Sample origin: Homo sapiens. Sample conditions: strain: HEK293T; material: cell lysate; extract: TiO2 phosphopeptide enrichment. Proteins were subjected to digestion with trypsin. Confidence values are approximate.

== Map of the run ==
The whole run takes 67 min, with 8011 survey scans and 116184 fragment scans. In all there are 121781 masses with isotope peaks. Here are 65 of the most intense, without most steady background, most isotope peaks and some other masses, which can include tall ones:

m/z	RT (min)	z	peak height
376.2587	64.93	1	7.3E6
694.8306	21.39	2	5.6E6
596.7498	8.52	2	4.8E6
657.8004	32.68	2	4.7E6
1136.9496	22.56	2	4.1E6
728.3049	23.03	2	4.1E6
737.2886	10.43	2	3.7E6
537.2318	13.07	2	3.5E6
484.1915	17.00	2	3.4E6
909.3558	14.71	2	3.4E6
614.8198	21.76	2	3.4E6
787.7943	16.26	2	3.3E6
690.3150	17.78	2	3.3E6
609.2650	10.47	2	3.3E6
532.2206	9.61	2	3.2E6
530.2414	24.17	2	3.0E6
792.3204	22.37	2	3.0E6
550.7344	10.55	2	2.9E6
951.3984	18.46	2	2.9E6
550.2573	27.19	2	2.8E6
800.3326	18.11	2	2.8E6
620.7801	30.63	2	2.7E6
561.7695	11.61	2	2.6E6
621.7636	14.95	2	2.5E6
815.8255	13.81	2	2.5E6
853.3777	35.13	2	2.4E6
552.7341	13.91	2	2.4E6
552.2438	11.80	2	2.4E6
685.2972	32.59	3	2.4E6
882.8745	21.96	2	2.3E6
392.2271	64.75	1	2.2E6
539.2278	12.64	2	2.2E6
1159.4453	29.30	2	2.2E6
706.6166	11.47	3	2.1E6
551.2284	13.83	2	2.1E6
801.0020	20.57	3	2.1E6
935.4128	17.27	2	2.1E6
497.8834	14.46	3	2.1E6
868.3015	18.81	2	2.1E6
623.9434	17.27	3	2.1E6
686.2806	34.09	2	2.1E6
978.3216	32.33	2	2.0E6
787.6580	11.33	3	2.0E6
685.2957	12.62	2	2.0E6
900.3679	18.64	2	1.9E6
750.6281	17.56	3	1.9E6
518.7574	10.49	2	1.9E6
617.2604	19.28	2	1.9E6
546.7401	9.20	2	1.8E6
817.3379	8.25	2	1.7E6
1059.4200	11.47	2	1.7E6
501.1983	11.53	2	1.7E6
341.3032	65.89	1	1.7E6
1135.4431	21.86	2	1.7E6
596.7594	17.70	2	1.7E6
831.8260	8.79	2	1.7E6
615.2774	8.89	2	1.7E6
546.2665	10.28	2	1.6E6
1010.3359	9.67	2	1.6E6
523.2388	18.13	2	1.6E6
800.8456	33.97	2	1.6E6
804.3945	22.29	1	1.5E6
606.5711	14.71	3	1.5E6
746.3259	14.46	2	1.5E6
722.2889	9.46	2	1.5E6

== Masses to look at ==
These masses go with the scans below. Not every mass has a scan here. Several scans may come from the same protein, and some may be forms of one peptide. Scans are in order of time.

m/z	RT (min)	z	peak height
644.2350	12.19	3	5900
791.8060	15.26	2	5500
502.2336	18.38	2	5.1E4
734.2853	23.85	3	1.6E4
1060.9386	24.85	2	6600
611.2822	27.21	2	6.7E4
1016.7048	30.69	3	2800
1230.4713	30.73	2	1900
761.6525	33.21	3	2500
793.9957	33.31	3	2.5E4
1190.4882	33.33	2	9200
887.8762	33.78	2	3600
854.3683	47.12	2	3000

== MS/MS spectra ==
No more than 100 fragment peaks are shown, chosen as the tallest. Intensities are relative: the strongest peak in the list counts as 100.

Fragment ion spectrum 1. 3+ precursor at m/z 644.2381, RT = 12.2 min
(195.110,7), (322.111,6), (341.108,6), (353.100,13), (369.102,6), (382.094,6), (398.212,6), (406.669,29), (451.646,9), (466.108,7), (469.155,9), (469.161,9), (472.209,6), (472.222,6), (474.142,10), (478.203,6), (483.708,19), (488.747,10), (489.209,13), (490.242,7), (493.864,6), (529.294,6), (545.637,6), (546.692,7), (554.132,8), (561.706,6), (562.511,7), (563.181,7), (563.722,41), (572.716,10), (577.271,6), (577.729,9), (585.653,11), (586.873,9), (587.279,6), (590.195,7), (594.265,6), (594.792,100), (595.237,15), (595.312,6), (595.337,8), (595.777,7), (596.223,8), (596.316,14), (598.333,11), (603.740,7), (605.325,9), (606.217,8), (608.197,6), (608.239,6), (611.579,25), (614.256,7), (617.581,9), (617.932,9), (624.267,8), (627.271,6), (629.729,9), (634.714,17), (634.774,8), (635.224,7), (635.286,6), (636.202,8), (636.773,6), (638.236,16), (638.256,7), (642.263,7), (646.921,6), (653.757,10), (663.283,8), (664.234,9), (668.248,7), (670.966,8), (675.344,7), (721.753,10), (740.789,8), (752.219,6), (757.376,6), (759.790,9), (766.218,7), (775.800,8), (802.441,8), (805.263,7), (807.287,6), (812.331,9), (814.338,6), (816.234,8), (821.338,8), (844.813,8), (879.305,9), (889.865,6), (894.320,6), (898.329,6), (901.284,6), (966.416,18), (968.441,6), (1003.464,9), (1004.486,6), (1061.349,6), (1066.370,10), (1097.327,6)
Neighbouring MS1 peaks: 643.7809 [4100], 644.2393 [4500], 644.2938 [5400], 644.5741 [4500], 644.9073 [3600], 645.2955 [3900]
Proposed sequence: HY[Phospho]AHTDC[Carbamidomethyl]PGHADY[Phospho]VK
Assignment confidence: strong
Other candidates: none close
Protein: Elongation factor Tu, mitochondrial (TUFM, P49411)
Peak annotations: a2 = 353.10, y6++ = 406.67, b7-H2O++ = 474.14, internal-PGHAD = 478.20, y8++ = 483.71, y3 = 489.21, y12+++ = 493.86, y9++ = 563.72, parent-H3PO4+++ = 611.58, parent-H2O+++ = 638.24, b11++ = 664.23, b12++ = 721.75, y13++ = 775.80, b6 = 805.26, y6 = 812.33, y8 = 966.42

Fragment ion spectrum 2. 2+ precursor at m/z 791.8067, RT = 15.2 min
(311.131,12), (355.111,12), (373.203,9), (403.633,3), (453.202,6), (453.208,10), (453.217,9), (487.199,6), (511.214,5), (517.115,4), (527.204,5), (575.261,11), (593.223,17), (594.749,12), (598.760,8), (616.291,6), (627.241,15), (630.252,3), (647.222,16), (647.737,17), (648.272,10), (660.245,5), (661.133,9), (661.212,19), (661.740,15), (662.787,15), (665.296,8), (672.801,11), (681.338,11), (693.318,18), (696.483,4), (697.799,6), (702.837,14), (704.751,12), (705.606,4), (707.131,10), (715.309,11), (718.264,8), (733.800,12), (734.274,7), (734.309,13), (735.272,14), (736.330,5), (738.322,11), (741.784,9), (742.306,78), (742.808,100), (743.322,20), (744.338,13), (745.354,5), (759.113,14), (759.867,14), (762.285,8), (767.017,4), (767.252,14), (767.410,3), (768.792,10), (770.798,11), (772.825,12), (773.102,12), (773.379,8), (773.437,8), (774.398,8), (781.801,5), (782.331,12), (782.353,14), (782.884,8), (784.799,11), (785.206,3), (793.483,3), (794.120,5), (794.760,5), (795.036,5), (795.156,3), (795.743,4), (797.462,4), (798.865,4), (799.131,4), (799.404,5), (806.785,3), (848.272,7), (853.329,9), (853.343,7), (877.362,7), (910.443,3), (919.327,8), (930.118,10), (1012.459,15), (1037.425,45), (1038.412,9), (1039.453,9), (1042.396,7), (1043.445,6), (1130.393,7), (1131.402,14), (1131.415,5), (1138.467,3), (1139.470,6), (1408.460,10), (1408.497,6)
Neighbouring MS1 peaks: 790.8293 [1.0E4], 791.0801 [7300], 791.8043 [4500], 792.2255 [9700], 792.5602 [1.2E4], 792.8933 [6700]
Proposed sequence: RY[Phospho]TC[Carbamidomethyl]GEAPDYDR
Assignment confidence: strong
Other candidates: none close
Protein: Glutathione S-transferase Mu 3 (GSTM3, P21266)
Peak annotations: y3 = 453.21, b10++ = 647.22, y5-NH3 = 648.27, b4 = 661.21, y5 = 665.30, b11++ = 704.75, y6 = 736.33, parent-H3PO4++ = 742.81, b9 = 1130.39, b11 = 1408.50

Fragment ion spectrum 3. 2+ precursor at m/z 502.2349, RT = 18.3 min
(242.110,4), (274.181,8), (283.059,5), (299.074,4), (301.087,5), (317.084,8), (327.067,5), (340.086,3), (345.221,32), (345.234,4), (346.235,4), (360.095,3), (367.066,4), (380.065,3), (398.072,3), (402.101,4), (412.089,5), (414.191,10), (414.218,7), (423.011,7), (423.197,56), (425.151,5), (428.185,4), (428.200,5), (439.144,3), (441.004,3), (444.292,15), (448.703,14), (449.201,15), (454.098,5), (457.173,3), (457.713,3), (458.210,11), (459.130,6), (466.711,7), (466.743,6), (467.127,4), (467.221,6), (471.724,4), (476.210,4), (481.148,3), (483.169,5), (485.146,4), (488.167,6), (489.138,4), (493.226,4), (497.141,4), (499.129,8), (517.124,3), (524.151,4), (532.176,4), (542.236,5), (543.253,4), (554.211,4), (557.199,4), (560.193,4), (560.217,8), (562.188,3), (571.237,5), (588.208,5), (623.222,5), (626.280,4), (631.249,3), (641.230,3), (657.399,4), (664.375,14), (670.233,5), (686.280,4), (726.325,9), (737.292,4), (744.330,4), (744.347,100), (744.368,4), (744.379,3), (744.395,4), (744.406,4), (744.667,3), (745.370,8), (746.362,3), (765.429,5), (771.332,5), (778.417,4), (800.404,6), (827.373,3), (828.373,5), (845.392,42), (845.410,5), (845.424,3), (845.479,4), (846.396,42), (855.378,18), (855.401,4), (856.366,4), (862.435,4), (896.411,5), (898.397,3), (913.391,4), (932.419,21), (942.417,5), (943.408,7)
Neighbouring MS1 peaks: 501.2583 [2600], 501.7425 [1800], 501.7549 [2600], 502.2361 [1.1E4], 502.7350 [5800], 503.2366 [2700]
Proposed sequence: ASTY[Phospho]GVAVR
Assignment confidence: very strong
Other candidates: none close
Protein: Cingulin (CGN, Q9P2M7)
Peak annotations: b3-H2O = 242.11, y2 = 274.18, y3 = 345.22, internal-TY[Phospho]G = 402.10, y7-H2O++ = 414.19, y7++ = 423.20, y4 = 444.29, y8-H2O++ = 457.71, y8-NH3++ = 458.21, y8++ = 466.71, b4-H2O = 485.15, internal-STY[Phospho]G = 489.14, parent-H2O++ = 493.23, b6-H2O = 641.23, y6 = 744.35, y7-H2O = 827.37, y7-NH3 = 828.37, y7 = 845.39, y8 = 932.42

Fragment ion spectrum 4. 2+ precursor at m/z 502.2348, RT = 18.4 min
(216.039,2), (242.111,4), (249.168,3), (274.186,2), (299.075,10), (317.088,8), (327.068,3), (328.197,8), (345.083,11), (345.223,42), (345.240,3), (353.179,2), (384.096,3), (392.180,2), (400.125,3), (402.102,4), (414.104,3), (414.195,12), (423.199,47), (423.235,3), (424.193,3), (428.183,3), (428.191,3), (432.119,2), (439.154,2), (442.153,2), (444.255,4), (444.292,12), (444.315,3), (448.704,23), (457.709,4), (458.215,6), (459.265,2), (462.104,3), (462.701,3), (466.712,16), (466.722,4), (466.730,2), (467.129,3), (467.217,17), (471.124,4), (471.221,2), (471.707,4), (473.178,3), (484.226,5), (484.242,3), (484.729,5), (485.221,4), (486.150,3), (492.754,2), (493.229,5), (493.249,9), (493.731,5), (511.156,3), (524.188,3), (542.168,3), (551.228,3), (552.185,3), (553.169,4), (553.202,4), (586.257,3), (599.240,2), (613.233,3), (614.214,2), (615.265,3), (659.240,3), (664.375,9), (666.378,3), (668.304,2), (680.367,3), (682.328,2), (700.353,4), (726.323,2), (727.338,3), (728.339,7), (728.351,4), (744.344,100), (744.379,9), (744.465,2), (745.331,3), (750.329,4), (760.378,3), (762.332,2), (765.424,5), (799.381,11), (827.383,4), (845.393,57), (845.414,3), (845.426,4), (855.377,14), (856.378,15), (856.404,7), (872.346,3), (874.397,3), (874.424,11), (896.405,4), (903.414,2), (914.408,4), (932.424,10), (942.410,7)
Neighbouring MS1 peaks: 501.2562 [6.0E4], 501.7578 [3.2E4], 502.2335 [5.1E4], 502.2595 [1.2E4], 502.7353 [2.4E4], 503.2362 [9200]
Same precursor as scan 3 and at about the same time. Shared peaks include scan 3's y2, y3, y4, y6, y7, y7++, y8 and y8++.
Proposed sequence: ASTY[Phospho]GVAVR
Assignment confidence: very strong
Other candidates: none close
Protein: Cingulin (CGN, Q9P2M7)
Peak annotations: imm Y(ph) = 216.04, b3-H2O = 242.11, y2 = 274.19, internal-TY[Phospho]-CO = 317.09, y3-NH3 = 328.20, internal-TY[Phospho] = 345.08, y3 = 345.22, internal-Y[Phospho]GV = 400.13, internal-STY[Phospho]-H2O = 414.10, y7-H2O++ = 414.20, y7++ = 423.20, internal-STY[Phospho] = 432.12, y4 = 444.29, y8-H2O++ = 457.71, y8++ = 466.71, parent-H2O++ = 493.23, parent-H2O++ isotope = 493.73, b5-H2O = 542.17, b6 = 659.24, y6 = 744.34, y7-H2O = 827.38, y7 = 845.39, y8-H2O = 914.41, y8 = 932.42

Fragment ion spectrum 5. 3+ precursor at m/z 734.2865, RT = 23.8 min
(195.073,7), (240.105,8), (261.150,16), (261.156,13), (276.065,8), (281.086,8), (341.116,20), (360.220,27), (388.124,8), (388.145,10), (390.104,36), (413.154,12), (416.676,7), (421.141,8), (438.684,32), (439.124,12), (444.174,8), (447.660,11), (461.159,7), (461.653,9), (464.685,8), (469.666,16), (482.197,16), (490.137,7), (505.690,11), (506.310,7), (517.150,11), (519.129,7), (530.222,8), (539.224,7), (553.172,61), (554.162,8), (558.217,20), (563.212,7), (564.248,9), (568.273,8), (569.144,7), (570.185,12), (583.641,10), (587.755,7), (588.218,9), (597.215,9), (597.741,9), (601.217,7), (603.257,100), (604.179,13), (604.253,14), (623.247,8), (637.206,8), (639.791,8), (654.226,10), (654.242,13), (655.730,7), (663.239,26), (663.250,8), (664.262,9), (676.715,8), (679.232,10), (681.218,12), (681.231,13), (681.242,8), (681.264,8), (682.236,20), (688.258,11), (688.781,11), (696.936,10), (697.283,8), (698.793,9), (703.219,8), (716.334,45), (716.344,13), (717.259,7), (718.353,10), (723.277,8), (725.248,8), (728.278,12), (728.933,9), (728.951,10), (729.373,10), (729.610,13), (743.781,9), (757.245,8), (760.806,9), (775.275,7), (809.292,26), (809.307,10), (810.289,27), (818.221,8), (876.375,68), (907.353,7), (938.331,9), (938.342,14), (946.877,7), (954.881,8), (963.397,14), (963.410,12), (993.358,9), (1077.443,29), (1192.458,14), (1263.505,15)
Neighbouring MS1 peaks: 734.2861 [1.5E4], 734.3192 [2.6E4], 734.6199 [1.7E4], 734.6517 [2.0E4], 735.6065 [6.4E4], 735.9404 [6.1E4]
Proposed sequence: NC[Carbamidomethyl]DYQQEADNSC[Carbamidomethyl]IY[Phospho]VNK
Assignment confidence: very strong
Other candidates: none close
Protein: DNA-directed RNA polymerase II subunit RPB9 (POLR2I, P36954)
Peak annotations: y2 = 261.16, internal-C[Carbamidomethyl]D = 276.07, y3 = 360.22, internal-ADNS = 388.15, b3 = 390.10, y6++ = 438.68, internal-C[Carbamidomethyl]DY = 439.12, internal-QEAD = 444.17, y7++ = 482.20, internal-C[Carbamidomethyl]IY[Phospho] = 517.15, y8-H2O++ = 530.22, y8++ = 539.22, b4 = 553.17, y9-NH3++ = 588.22, y4 = 603.26, internal-SC[Carbamidomethyl]IY[Phospho] = 604.18, y10-H2O++ = 623.25, b5 = 681.23, y11-NH3++ = 688.26, y5 = 716.33, parent-H2O+++ = 728.28, y12++ = 760.81, b6 = 809.29, b6 isotope = 810.29, y6 = 876.38, b7 = 938.33, y15-H2O++ = 954.88, y7 = 963.40, y8 = 1077.44, y9 = 1192.46, y10 = 1263.51

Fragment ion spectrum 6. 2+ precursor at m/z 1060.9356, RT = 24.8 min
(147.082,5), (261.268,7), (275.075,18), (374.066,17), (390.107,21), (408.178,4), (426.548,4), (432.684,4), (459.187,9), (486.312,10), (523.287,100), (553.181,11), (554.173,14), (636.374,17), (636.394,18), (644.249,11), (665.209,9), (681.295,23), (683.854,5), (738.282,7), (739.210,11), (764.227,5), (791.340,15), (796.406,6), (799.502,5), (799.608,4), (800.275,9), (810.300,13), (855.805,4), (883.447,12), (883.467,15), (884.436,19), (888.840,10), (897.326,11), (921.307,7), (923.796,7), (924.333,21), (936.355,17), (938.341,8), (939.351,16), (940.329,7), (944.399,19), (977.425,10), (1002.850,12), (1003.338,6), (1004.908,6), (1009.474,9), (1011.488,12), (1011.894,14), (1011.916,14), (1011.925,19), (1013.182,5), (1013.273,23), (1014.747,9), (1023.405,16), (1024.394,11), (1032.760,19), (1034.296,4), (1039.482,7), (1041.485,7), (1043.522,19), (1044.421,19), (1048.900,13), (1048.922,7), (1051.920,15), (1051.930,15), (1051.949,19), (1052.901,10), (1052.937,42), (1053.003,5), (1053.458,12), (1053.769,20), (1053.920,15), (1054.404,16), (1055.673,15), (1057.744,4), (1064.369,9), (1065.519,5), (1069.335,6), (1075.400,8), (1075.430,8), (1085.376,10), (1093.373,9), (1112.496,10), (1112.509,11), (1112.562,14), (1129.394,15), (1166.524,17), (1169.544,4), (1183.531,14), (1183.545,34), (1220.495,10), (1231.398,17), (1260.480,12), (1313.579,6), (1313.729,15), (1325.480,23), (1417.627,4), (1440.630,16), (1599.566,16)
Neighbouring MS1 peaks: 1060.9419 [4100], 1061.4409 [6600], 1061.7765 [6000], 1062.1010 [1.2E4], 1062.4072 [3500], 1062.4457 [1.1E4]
Compared with scan 5, the neutral mass is about 79.98 Da lighter. The peaks in common include that scan's b3, b4 and b7. Moved by the same mass: scan 5's y4 to 523.29, y6 to 796.41, y10 to 1183.55.
Proposed sequence: NC[Carbamidomethyl]DYQQEADNSC[Carbamidomethyl]IYVNK
Assignment confidence: very strong
Other candidates: none close
Protein: DNA-directed RNA polymerase II subunit RPB9 (POLR2I, P36954)
Peak annotations: b3 = 390.11, y4 = 523.29, b4 = 553.18, y5 = 636.37, y6 = 796.41, y7 = 883.45, b7-NH3 = 921.31, b7 = 938.34, parent-H2O++ = 1051.93, y9 = 1112.51, y10-NH3 = 1166.52, y10 = 1183.55, b11 = 1325.48, y12 = 1440.63

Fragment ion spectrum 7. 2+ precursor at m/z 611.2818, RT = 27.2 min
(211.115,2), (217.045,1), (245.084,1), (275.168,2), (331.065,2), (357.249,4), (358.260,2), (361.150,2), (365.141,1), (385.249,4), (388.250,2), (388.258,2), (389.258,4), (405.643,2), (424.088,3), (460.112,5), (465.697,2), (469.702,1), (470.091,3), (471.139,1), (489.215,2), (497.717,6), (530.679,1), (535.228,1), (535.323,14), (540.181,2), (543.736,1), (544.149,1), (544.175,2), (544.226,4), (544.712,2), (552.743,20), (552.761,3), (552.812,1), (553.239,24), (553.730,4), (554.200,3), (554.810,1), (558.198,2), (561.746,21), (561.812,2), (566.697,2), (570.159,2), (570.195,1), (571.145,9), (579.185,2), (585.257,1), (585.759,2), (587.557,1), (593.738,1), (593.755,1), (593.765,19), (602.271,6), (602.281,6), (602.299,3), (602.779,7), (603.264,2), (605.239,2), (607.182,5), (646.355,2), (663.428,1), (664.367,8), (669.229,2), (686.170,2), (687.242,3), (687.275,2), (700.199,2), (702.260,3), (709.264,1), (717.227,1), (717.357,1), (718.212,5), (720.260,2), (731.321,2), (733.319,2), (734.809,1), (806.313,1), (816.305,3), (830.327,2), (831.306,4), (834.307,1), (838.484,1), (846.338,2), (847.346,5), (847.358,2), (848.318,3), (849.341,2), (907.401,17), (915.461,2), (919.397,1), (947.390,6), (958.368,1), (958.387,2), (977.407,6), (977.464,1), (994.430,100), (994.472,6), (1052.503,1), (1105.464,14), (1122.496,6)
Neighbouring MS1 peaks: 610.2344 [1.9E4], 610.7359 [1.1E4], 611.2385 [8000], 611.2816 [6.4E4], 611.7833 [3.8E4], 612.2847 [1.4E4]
Proposed sequence: VQSY[Phospho]EFLQK
Assignment confidence: very strong
Other candidates: none close
Protein: DNA-directed RNA polymerase III subunit RPC5 (POLR3E, Q9NVU0)
Peak annotations: y2 = 275.17, y3 = 388.26, internal-SY[Phospho]E = 460.11, y7++ = 497.72, y4 = 535.32, b4-H2O = 540.18, y8-H2O++ = 552.74, y8-NH3++ = 553.24, b4 = 558.20, y8++ = 561.75, parent-H2O++ = 602.28, parent-H2O++ isotope = 602.78, internal-SY[Phospho]EF = 607.18, y5-H2O = 646.36, y5 = 664.37, b5-H2O = 669.23, b5 = 687.24, a6 = 806.31, b6-H2O = 816.31, b6 = 834.31, y6 = 907.40, a7 = 919.40, b7 = 947.39, y7-NH3 = 977.41, y7 = 994.43, y8-NH3 = 1105.46, y8 = 1122.50

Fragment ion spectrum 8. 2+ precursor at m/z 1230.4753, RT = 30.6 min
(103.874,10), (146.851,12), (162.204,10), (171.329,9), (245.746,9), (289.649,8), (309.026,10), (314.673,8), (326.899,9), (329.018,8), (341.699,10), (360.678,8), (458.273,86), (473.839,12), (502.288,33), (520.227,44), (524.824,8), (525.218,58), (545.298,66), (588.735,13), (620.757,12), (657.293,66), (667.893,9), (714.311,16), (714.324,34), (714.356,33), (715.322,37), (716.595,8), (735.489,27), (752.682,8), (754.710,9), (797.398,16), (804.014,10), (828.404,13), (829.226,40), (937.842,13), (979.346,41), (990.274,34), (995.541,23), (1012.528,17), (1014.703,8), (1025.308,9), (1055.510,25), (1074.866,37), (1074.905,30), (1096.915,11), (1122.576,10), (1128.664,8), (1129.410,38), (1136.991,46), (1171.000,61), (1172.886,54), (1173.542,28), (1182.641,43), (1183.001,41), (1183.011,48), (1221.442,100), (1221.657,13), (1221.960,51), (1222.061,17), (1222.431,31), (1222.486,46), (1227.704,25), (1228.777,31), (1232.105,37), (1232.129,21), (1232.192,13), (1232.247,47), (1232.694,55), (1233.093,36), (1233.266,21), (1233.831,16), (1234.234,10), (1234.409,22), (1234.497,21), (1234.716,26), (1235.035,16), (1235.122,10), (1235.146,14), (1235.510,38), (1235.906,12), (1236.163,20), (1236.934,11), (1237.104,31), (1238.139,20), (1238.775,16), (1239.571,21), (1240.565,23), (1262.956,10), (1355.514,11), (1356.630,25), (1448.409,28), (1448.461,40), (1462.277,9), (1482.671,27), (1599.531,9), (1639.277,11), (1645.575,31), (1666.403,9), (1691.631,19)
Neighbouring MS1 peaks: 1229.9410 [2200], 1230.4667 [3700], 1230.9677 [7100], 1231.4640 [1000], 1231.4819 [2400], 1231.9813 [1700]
Proposed sequence: GNLY[Phospho]SFGC[Carbamidomethyl]PEY[Phospho]GQLGHNSDGK
Assignment confidence: strong
Other candidates: none close
Protein: Protein RCC2 (RCC2, Q9P258)
Peak annotations: y5 = 520.23, y6 = 657.29, y7 = 714.31, b8 = 979.35, parent-H2O++ = 1221.44, parent-NH3++ = 1221.96, b11 = 1448.46

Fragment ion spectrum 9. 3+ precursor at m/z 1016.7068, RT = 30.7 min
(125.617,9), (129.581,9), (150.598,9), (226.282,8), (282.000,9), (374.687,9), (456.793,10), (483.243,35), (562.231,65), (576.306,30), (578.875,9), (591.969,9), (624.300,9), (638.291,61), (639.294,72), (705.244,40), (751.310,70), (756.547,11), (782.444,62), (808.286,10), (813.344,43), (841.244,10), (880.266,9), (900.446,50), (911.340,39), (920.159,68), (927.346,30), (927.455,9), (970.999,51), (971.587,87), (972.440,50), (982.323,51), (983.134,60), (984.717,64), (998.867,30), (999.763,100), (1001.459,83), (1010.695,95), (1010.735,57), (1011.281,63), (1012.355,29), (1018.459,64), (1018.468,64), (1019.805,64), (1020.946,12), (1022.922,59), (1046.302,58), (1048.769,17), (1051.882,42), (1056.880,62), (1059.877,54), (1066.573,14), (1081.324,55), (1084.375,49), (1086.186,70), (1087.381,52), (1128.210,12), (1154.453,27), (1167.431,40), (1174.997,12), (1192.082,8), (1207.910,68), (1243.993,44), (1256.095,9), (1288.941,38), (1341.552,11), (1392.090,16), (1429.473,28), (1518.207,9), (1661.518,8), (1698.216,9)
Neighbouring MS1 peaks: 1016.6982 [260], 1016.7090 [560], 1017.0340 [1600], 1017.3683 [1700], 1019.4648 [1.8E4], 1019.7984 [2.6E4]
Proposed sequence: no confident match

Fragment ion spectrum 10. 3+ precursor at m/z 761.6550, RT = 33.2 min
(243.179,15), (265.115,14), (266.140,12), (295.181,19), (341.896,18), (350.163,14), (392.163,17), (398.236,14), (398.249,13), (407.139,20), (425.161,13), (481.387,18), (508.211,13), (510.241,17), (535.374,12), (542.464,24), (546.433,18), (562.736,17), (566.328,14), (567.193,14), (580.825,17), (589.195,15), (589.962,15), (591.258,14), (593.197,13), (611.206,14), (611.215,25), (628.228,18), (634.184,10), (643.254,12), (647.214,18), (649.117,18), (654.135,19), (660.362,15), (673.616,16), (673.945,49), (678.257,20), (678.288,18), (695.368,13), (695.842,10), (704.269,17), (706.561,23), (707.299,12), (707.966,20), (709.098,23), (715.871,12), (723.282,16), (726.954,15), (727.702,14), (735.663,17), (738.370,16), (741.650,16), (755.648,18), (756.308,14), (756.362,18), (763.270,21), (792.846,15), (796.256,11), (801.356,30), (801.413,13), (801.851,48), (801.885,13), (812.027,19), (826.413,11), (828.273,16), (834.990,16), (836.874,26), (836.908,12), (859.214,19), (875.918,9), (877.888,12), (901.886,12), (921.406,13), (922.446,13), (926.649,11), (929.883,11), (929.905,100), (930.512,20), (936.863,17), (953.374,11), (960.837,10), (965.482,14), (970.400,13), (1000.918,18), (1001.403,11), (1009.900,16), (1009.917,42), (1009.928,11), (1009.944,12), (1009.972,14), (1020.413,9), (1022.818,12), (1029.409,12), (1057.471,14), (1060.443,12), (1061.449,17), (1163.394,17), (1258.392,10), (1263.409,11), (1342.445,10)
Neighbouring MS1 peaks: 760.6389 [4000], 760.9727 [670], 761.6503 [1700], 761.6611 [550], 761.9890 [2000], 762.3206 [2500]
Proposed sequence: YTC[Carbamidomethyl]GEAPDY[Phospho]DRSQWLDVK
Assignment confidence: strong
Other candidates: none close
Protein: Glutathione S-transferase Mu 3 (GSTM3, P21266)
Peak annotations: b2 = 265.12, b3-H2O = 407.14, b5-H2O = 593.20, b5 = 611.22, y5 = 660.36, y16+++ = 673.62, y17+++ = 707.30, parent-H2O+++ = 755.65, y12-NH3++ = 792.85, y12++ = 801.36, y12++ isotope = 801.85, y13++ = 836.87, y15-NH3++ = 921.41, y15++ = 929.91, b15-NH3++ = 953.37, y16-H2O++ = 1000.92, y16-NH3++ = 1001.40, y16++ = 1009.92, y17++ = 1060.44

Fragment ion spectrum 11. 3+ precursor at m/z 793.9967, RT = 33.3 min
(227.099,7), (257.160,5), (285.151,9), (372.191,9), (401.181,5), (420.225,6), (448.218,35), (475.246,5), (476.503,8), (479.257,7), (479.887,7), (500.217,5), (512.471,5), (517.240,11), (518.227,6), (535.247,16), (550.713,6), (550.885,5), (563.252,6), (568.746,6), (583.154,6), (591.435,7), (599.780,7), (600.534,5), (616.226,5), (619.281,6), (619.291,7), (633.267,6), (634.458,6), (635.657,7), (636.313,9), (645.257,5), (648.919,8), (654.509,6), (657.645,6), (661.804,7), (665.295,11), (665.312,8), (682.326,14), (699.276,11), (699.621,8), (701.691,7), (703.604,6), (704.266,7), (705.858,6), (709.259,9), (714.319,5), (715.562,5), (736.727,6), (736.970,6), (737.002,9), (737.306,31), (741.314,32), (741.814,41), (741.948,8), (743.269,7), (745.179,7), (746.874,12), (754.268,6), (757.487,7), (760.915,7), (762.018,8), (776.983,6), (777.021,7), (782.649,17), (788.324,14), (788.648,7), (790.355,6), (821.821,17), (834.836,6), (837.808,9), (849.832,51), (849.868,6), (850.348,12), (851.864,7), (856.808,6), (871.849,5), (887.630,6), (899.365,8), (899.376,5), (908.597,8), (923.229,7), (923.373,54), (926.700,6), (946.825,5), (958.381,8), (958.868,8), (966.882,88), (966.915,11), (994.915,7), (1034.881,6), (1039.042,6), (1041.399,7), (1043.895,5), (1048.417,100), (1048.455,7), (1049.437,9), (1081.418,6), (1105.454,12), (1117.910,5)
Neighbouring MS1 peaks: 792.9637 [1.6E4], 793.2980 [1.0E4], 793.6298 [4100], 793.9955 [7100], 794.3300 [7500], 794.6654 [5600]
Proposed sequence: GNLYSFGC[Carbamidomethyl]PEY[Phospho]GQLGHNSDGK
Assignment confidence: strong
Other candidates: none close
Protein: Protein RCC2 (RCC2, Q9P258)
Peak annotations: a3 = 257.16, b3 = 285.15, a4 = 420.23, b4 = 448.22, b5-H2O = 517.24, b5-NH3 = 518.23, b5 = 535.25, b6-NH3 = 665.30, b6 = 682.33, y18+++ = 699.28, y7 = 714.32, y19+++ = 736.97, y13++ = 741.31, y13++ isotope = 741.81, parent-NH3+++ = 788.32, y15++ = 849.83, b8 = 899.38, y16++ = 923.37, y17-NH3++ = 958.38, y17++ = 966.88, y18++ = 1048.42

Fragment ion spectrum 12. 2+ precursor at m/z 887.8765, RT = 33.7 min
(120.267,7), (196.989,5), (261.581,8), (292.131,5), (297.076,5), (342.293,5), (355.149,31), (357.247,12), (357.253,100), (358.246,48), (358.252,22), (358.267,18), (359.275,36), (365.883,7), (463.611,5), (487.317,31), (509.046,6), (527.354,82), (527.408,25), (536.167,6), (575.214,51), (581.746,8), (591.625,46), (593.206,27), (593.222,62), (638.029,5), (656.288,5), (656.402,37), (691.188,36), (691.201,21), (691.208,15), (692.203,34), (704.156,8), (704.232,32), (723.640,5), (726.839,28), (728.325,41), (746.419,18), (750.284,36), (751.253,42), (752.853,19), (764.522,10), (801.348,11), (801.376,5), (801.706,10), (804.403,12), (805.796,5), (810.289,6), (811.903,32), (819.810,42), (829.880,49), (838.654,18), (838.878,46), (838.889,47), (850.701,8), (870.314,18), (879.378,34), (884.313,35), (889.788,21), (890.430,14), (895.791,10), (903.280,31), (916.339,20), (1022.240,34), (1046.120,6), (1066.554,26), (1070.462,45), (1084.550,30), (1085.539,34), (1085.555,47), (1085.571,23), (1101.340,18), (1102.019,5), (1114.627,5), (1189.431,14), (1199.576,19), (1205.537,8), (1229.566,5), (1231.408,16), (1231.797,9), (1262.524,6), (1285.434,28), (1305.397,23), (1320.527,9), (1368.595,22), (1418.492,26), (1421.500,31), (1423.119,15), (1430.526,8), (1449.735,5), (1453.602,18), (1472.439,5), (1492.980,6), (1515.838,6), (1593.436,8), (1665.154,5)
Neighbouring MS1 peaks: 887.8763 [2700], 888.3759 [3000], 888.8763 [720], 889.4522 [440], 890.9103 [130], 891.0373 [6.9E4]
Proposed sequence: SSFS[Phospho]SDPDESEGIPLK
Assignment confidence: weak
Other candidates: S[Phospho]SFSSDPDESEGIPLK - very weak; SSFSS[Phospho]DPDESEGIPLK - very weak; SS[Phospho]FSSDPDESEGIPLK - very weak
Protein: Isoform Short of Proliferation marker protein Ki-67 (MKI67, P46013-2)
Peak annotations, taking the likeliest candidate: y3 = 357.25, y5 = 527.35, b6-H3PO4 = 593.22, y6 = 656.40, b6 = 691.20, parent-H3PO4++ = 838.89, parent-NH3++ = 879.38, b8 = 903.28, y10-H2O = 1066.55, y10 = 1084.55, b10-H2O = 1101.34, y11 = 1199.58, b12 = 1305.40, b13-H3PO4 = 1320.53, b13 = 1418.49, y13 = 1453.60

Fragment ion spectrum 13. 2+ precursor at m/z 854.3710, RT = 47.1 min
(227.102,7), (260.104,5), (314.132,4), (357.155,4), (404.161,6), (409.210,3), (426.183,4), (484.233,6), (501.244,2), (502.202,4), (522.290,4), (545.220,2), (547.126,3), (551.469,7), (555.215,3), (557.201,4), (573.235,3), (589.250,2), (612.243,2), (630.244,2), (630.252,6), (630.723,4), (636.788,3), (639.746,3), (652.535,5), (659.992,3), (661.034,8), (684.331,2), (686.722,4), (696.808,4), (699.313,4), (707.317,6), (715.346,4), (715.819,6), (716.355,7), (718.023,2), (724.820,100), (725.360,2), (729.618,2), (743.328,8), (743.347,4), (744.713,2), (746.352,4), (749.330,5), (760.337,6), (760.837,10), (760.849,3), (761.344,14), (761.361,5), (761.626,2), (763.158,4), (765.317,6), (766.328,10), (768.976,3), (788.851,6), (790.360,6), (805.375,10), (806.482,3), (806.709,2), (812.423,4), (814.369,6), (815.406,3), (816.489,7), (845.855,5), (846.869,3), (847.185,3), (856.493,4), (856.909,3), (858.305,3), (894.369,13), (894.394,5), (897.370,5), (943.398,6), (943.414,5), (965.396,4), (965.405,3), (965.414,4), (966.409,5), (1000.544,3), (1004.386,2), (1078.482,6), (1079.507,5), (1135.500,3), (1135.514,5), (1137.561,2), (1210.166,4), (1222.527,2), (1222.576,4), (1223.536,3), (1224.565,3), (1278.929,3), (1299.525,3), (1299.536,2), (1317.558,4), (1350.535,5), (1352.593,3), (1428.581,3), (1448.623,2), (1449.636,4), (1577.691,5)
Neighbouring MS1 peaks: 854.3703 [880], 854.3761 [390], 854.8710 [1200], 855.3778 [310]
Proposed sequence: MGAPESGLAEY[Phospho]LFDK
Assignment confidence: very strong
Other candidates: none close
Protein: Ferritin heavy chain (FTH1, P02794)
Peak annotations: internal-PE = 227.10, b3 = 260.10, internal-PES = 314.13, b4 = 357.16, y3 = 409.21, y4 = 522.29, b6-H2O = 555.22, internal-LAEY[Phospho] = 557.20, b6 = 573.24, b7-H2O = 612.24, b7 = 630.25, a8 = 715.35, y12-H2O++ = 715.82, y12++ = 724.82, b8 = 743.35, y13++ = 760.34, y13++ isotope = 760.84, y13++ 2nd isotope = 761.34, y5 = 765.32, y14++ = 788.85, parent-H3PO4++ = 805.38, b9 = 814.37, parent-NH3++ = 845.86, y6 = 894.37, b10 = 943.41, y7 = 965.41, y8 = 1078.48, y9 = 1135.51, y10 = 1222.53, y10 isotope = 1223.54, b12 = 1299.54, b13-H2O = 1428.58, y12 = 1448.62, y12 isotope = 1449.64

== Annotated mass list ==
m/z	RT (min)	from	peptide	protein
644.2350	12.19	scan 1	HY[Phospho]AHTDC[Carbamidomethyl]PGHADY[Phospho]VK	TUFM
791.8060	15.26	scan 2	RY[Phospho]TC[Carbamidomethyl]GEAPDYDR	GSTM3
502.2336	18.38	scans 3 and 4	ASTY[Phospho]GVAVR	CGN
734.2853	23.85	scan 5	NC[Carbamidomethyl]DYQQEADNSC[Carbamidomethyl]IY[Phospho]VNK	POLR2I
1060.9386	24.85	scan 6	NC[Carbamidomethyl]DYQQEADNSC[Carbamidomethyl]IYVNK	POLR2I
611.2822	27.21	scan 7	VQSY[Phospho]EFLQK	POLR3E
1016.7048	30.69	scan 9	unlabelled	-
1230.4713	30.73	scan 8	GNLY[Phospho]SFGC[Carbamidomethyl]PEY[Phospho]GQLGHNSDGK	RCC2
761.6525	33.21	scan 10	YTC[Carbamidomethyl]GEAPDY[Phospho]DRSQWLDVK	GSTM3
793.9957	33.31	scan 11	GNLYSFGC[Carbamidomethyl]PEY[Phospho]GQLGHNSDGK	RCC2
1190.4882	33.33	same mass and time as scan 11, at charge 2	GNLYSFGC[Carbamidomethyl]PEY[Phospho]GQLGHNSDGK	RCC2
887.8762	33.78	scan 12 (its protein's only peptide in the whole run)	SSFS[Phospho]SDPDESEGIPLK (site uncertain)	MKI67 (rests on one peptide)
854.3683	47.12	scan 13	MGAPESGLAEY[Phospho]LFDK	FTH1

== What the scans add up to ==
- Scans 2 and 10: 2 peptides of Glutathione S-transferase Mu 3 (GSTM3, P21266). These scans cover residues 36-54 of its 225 residues.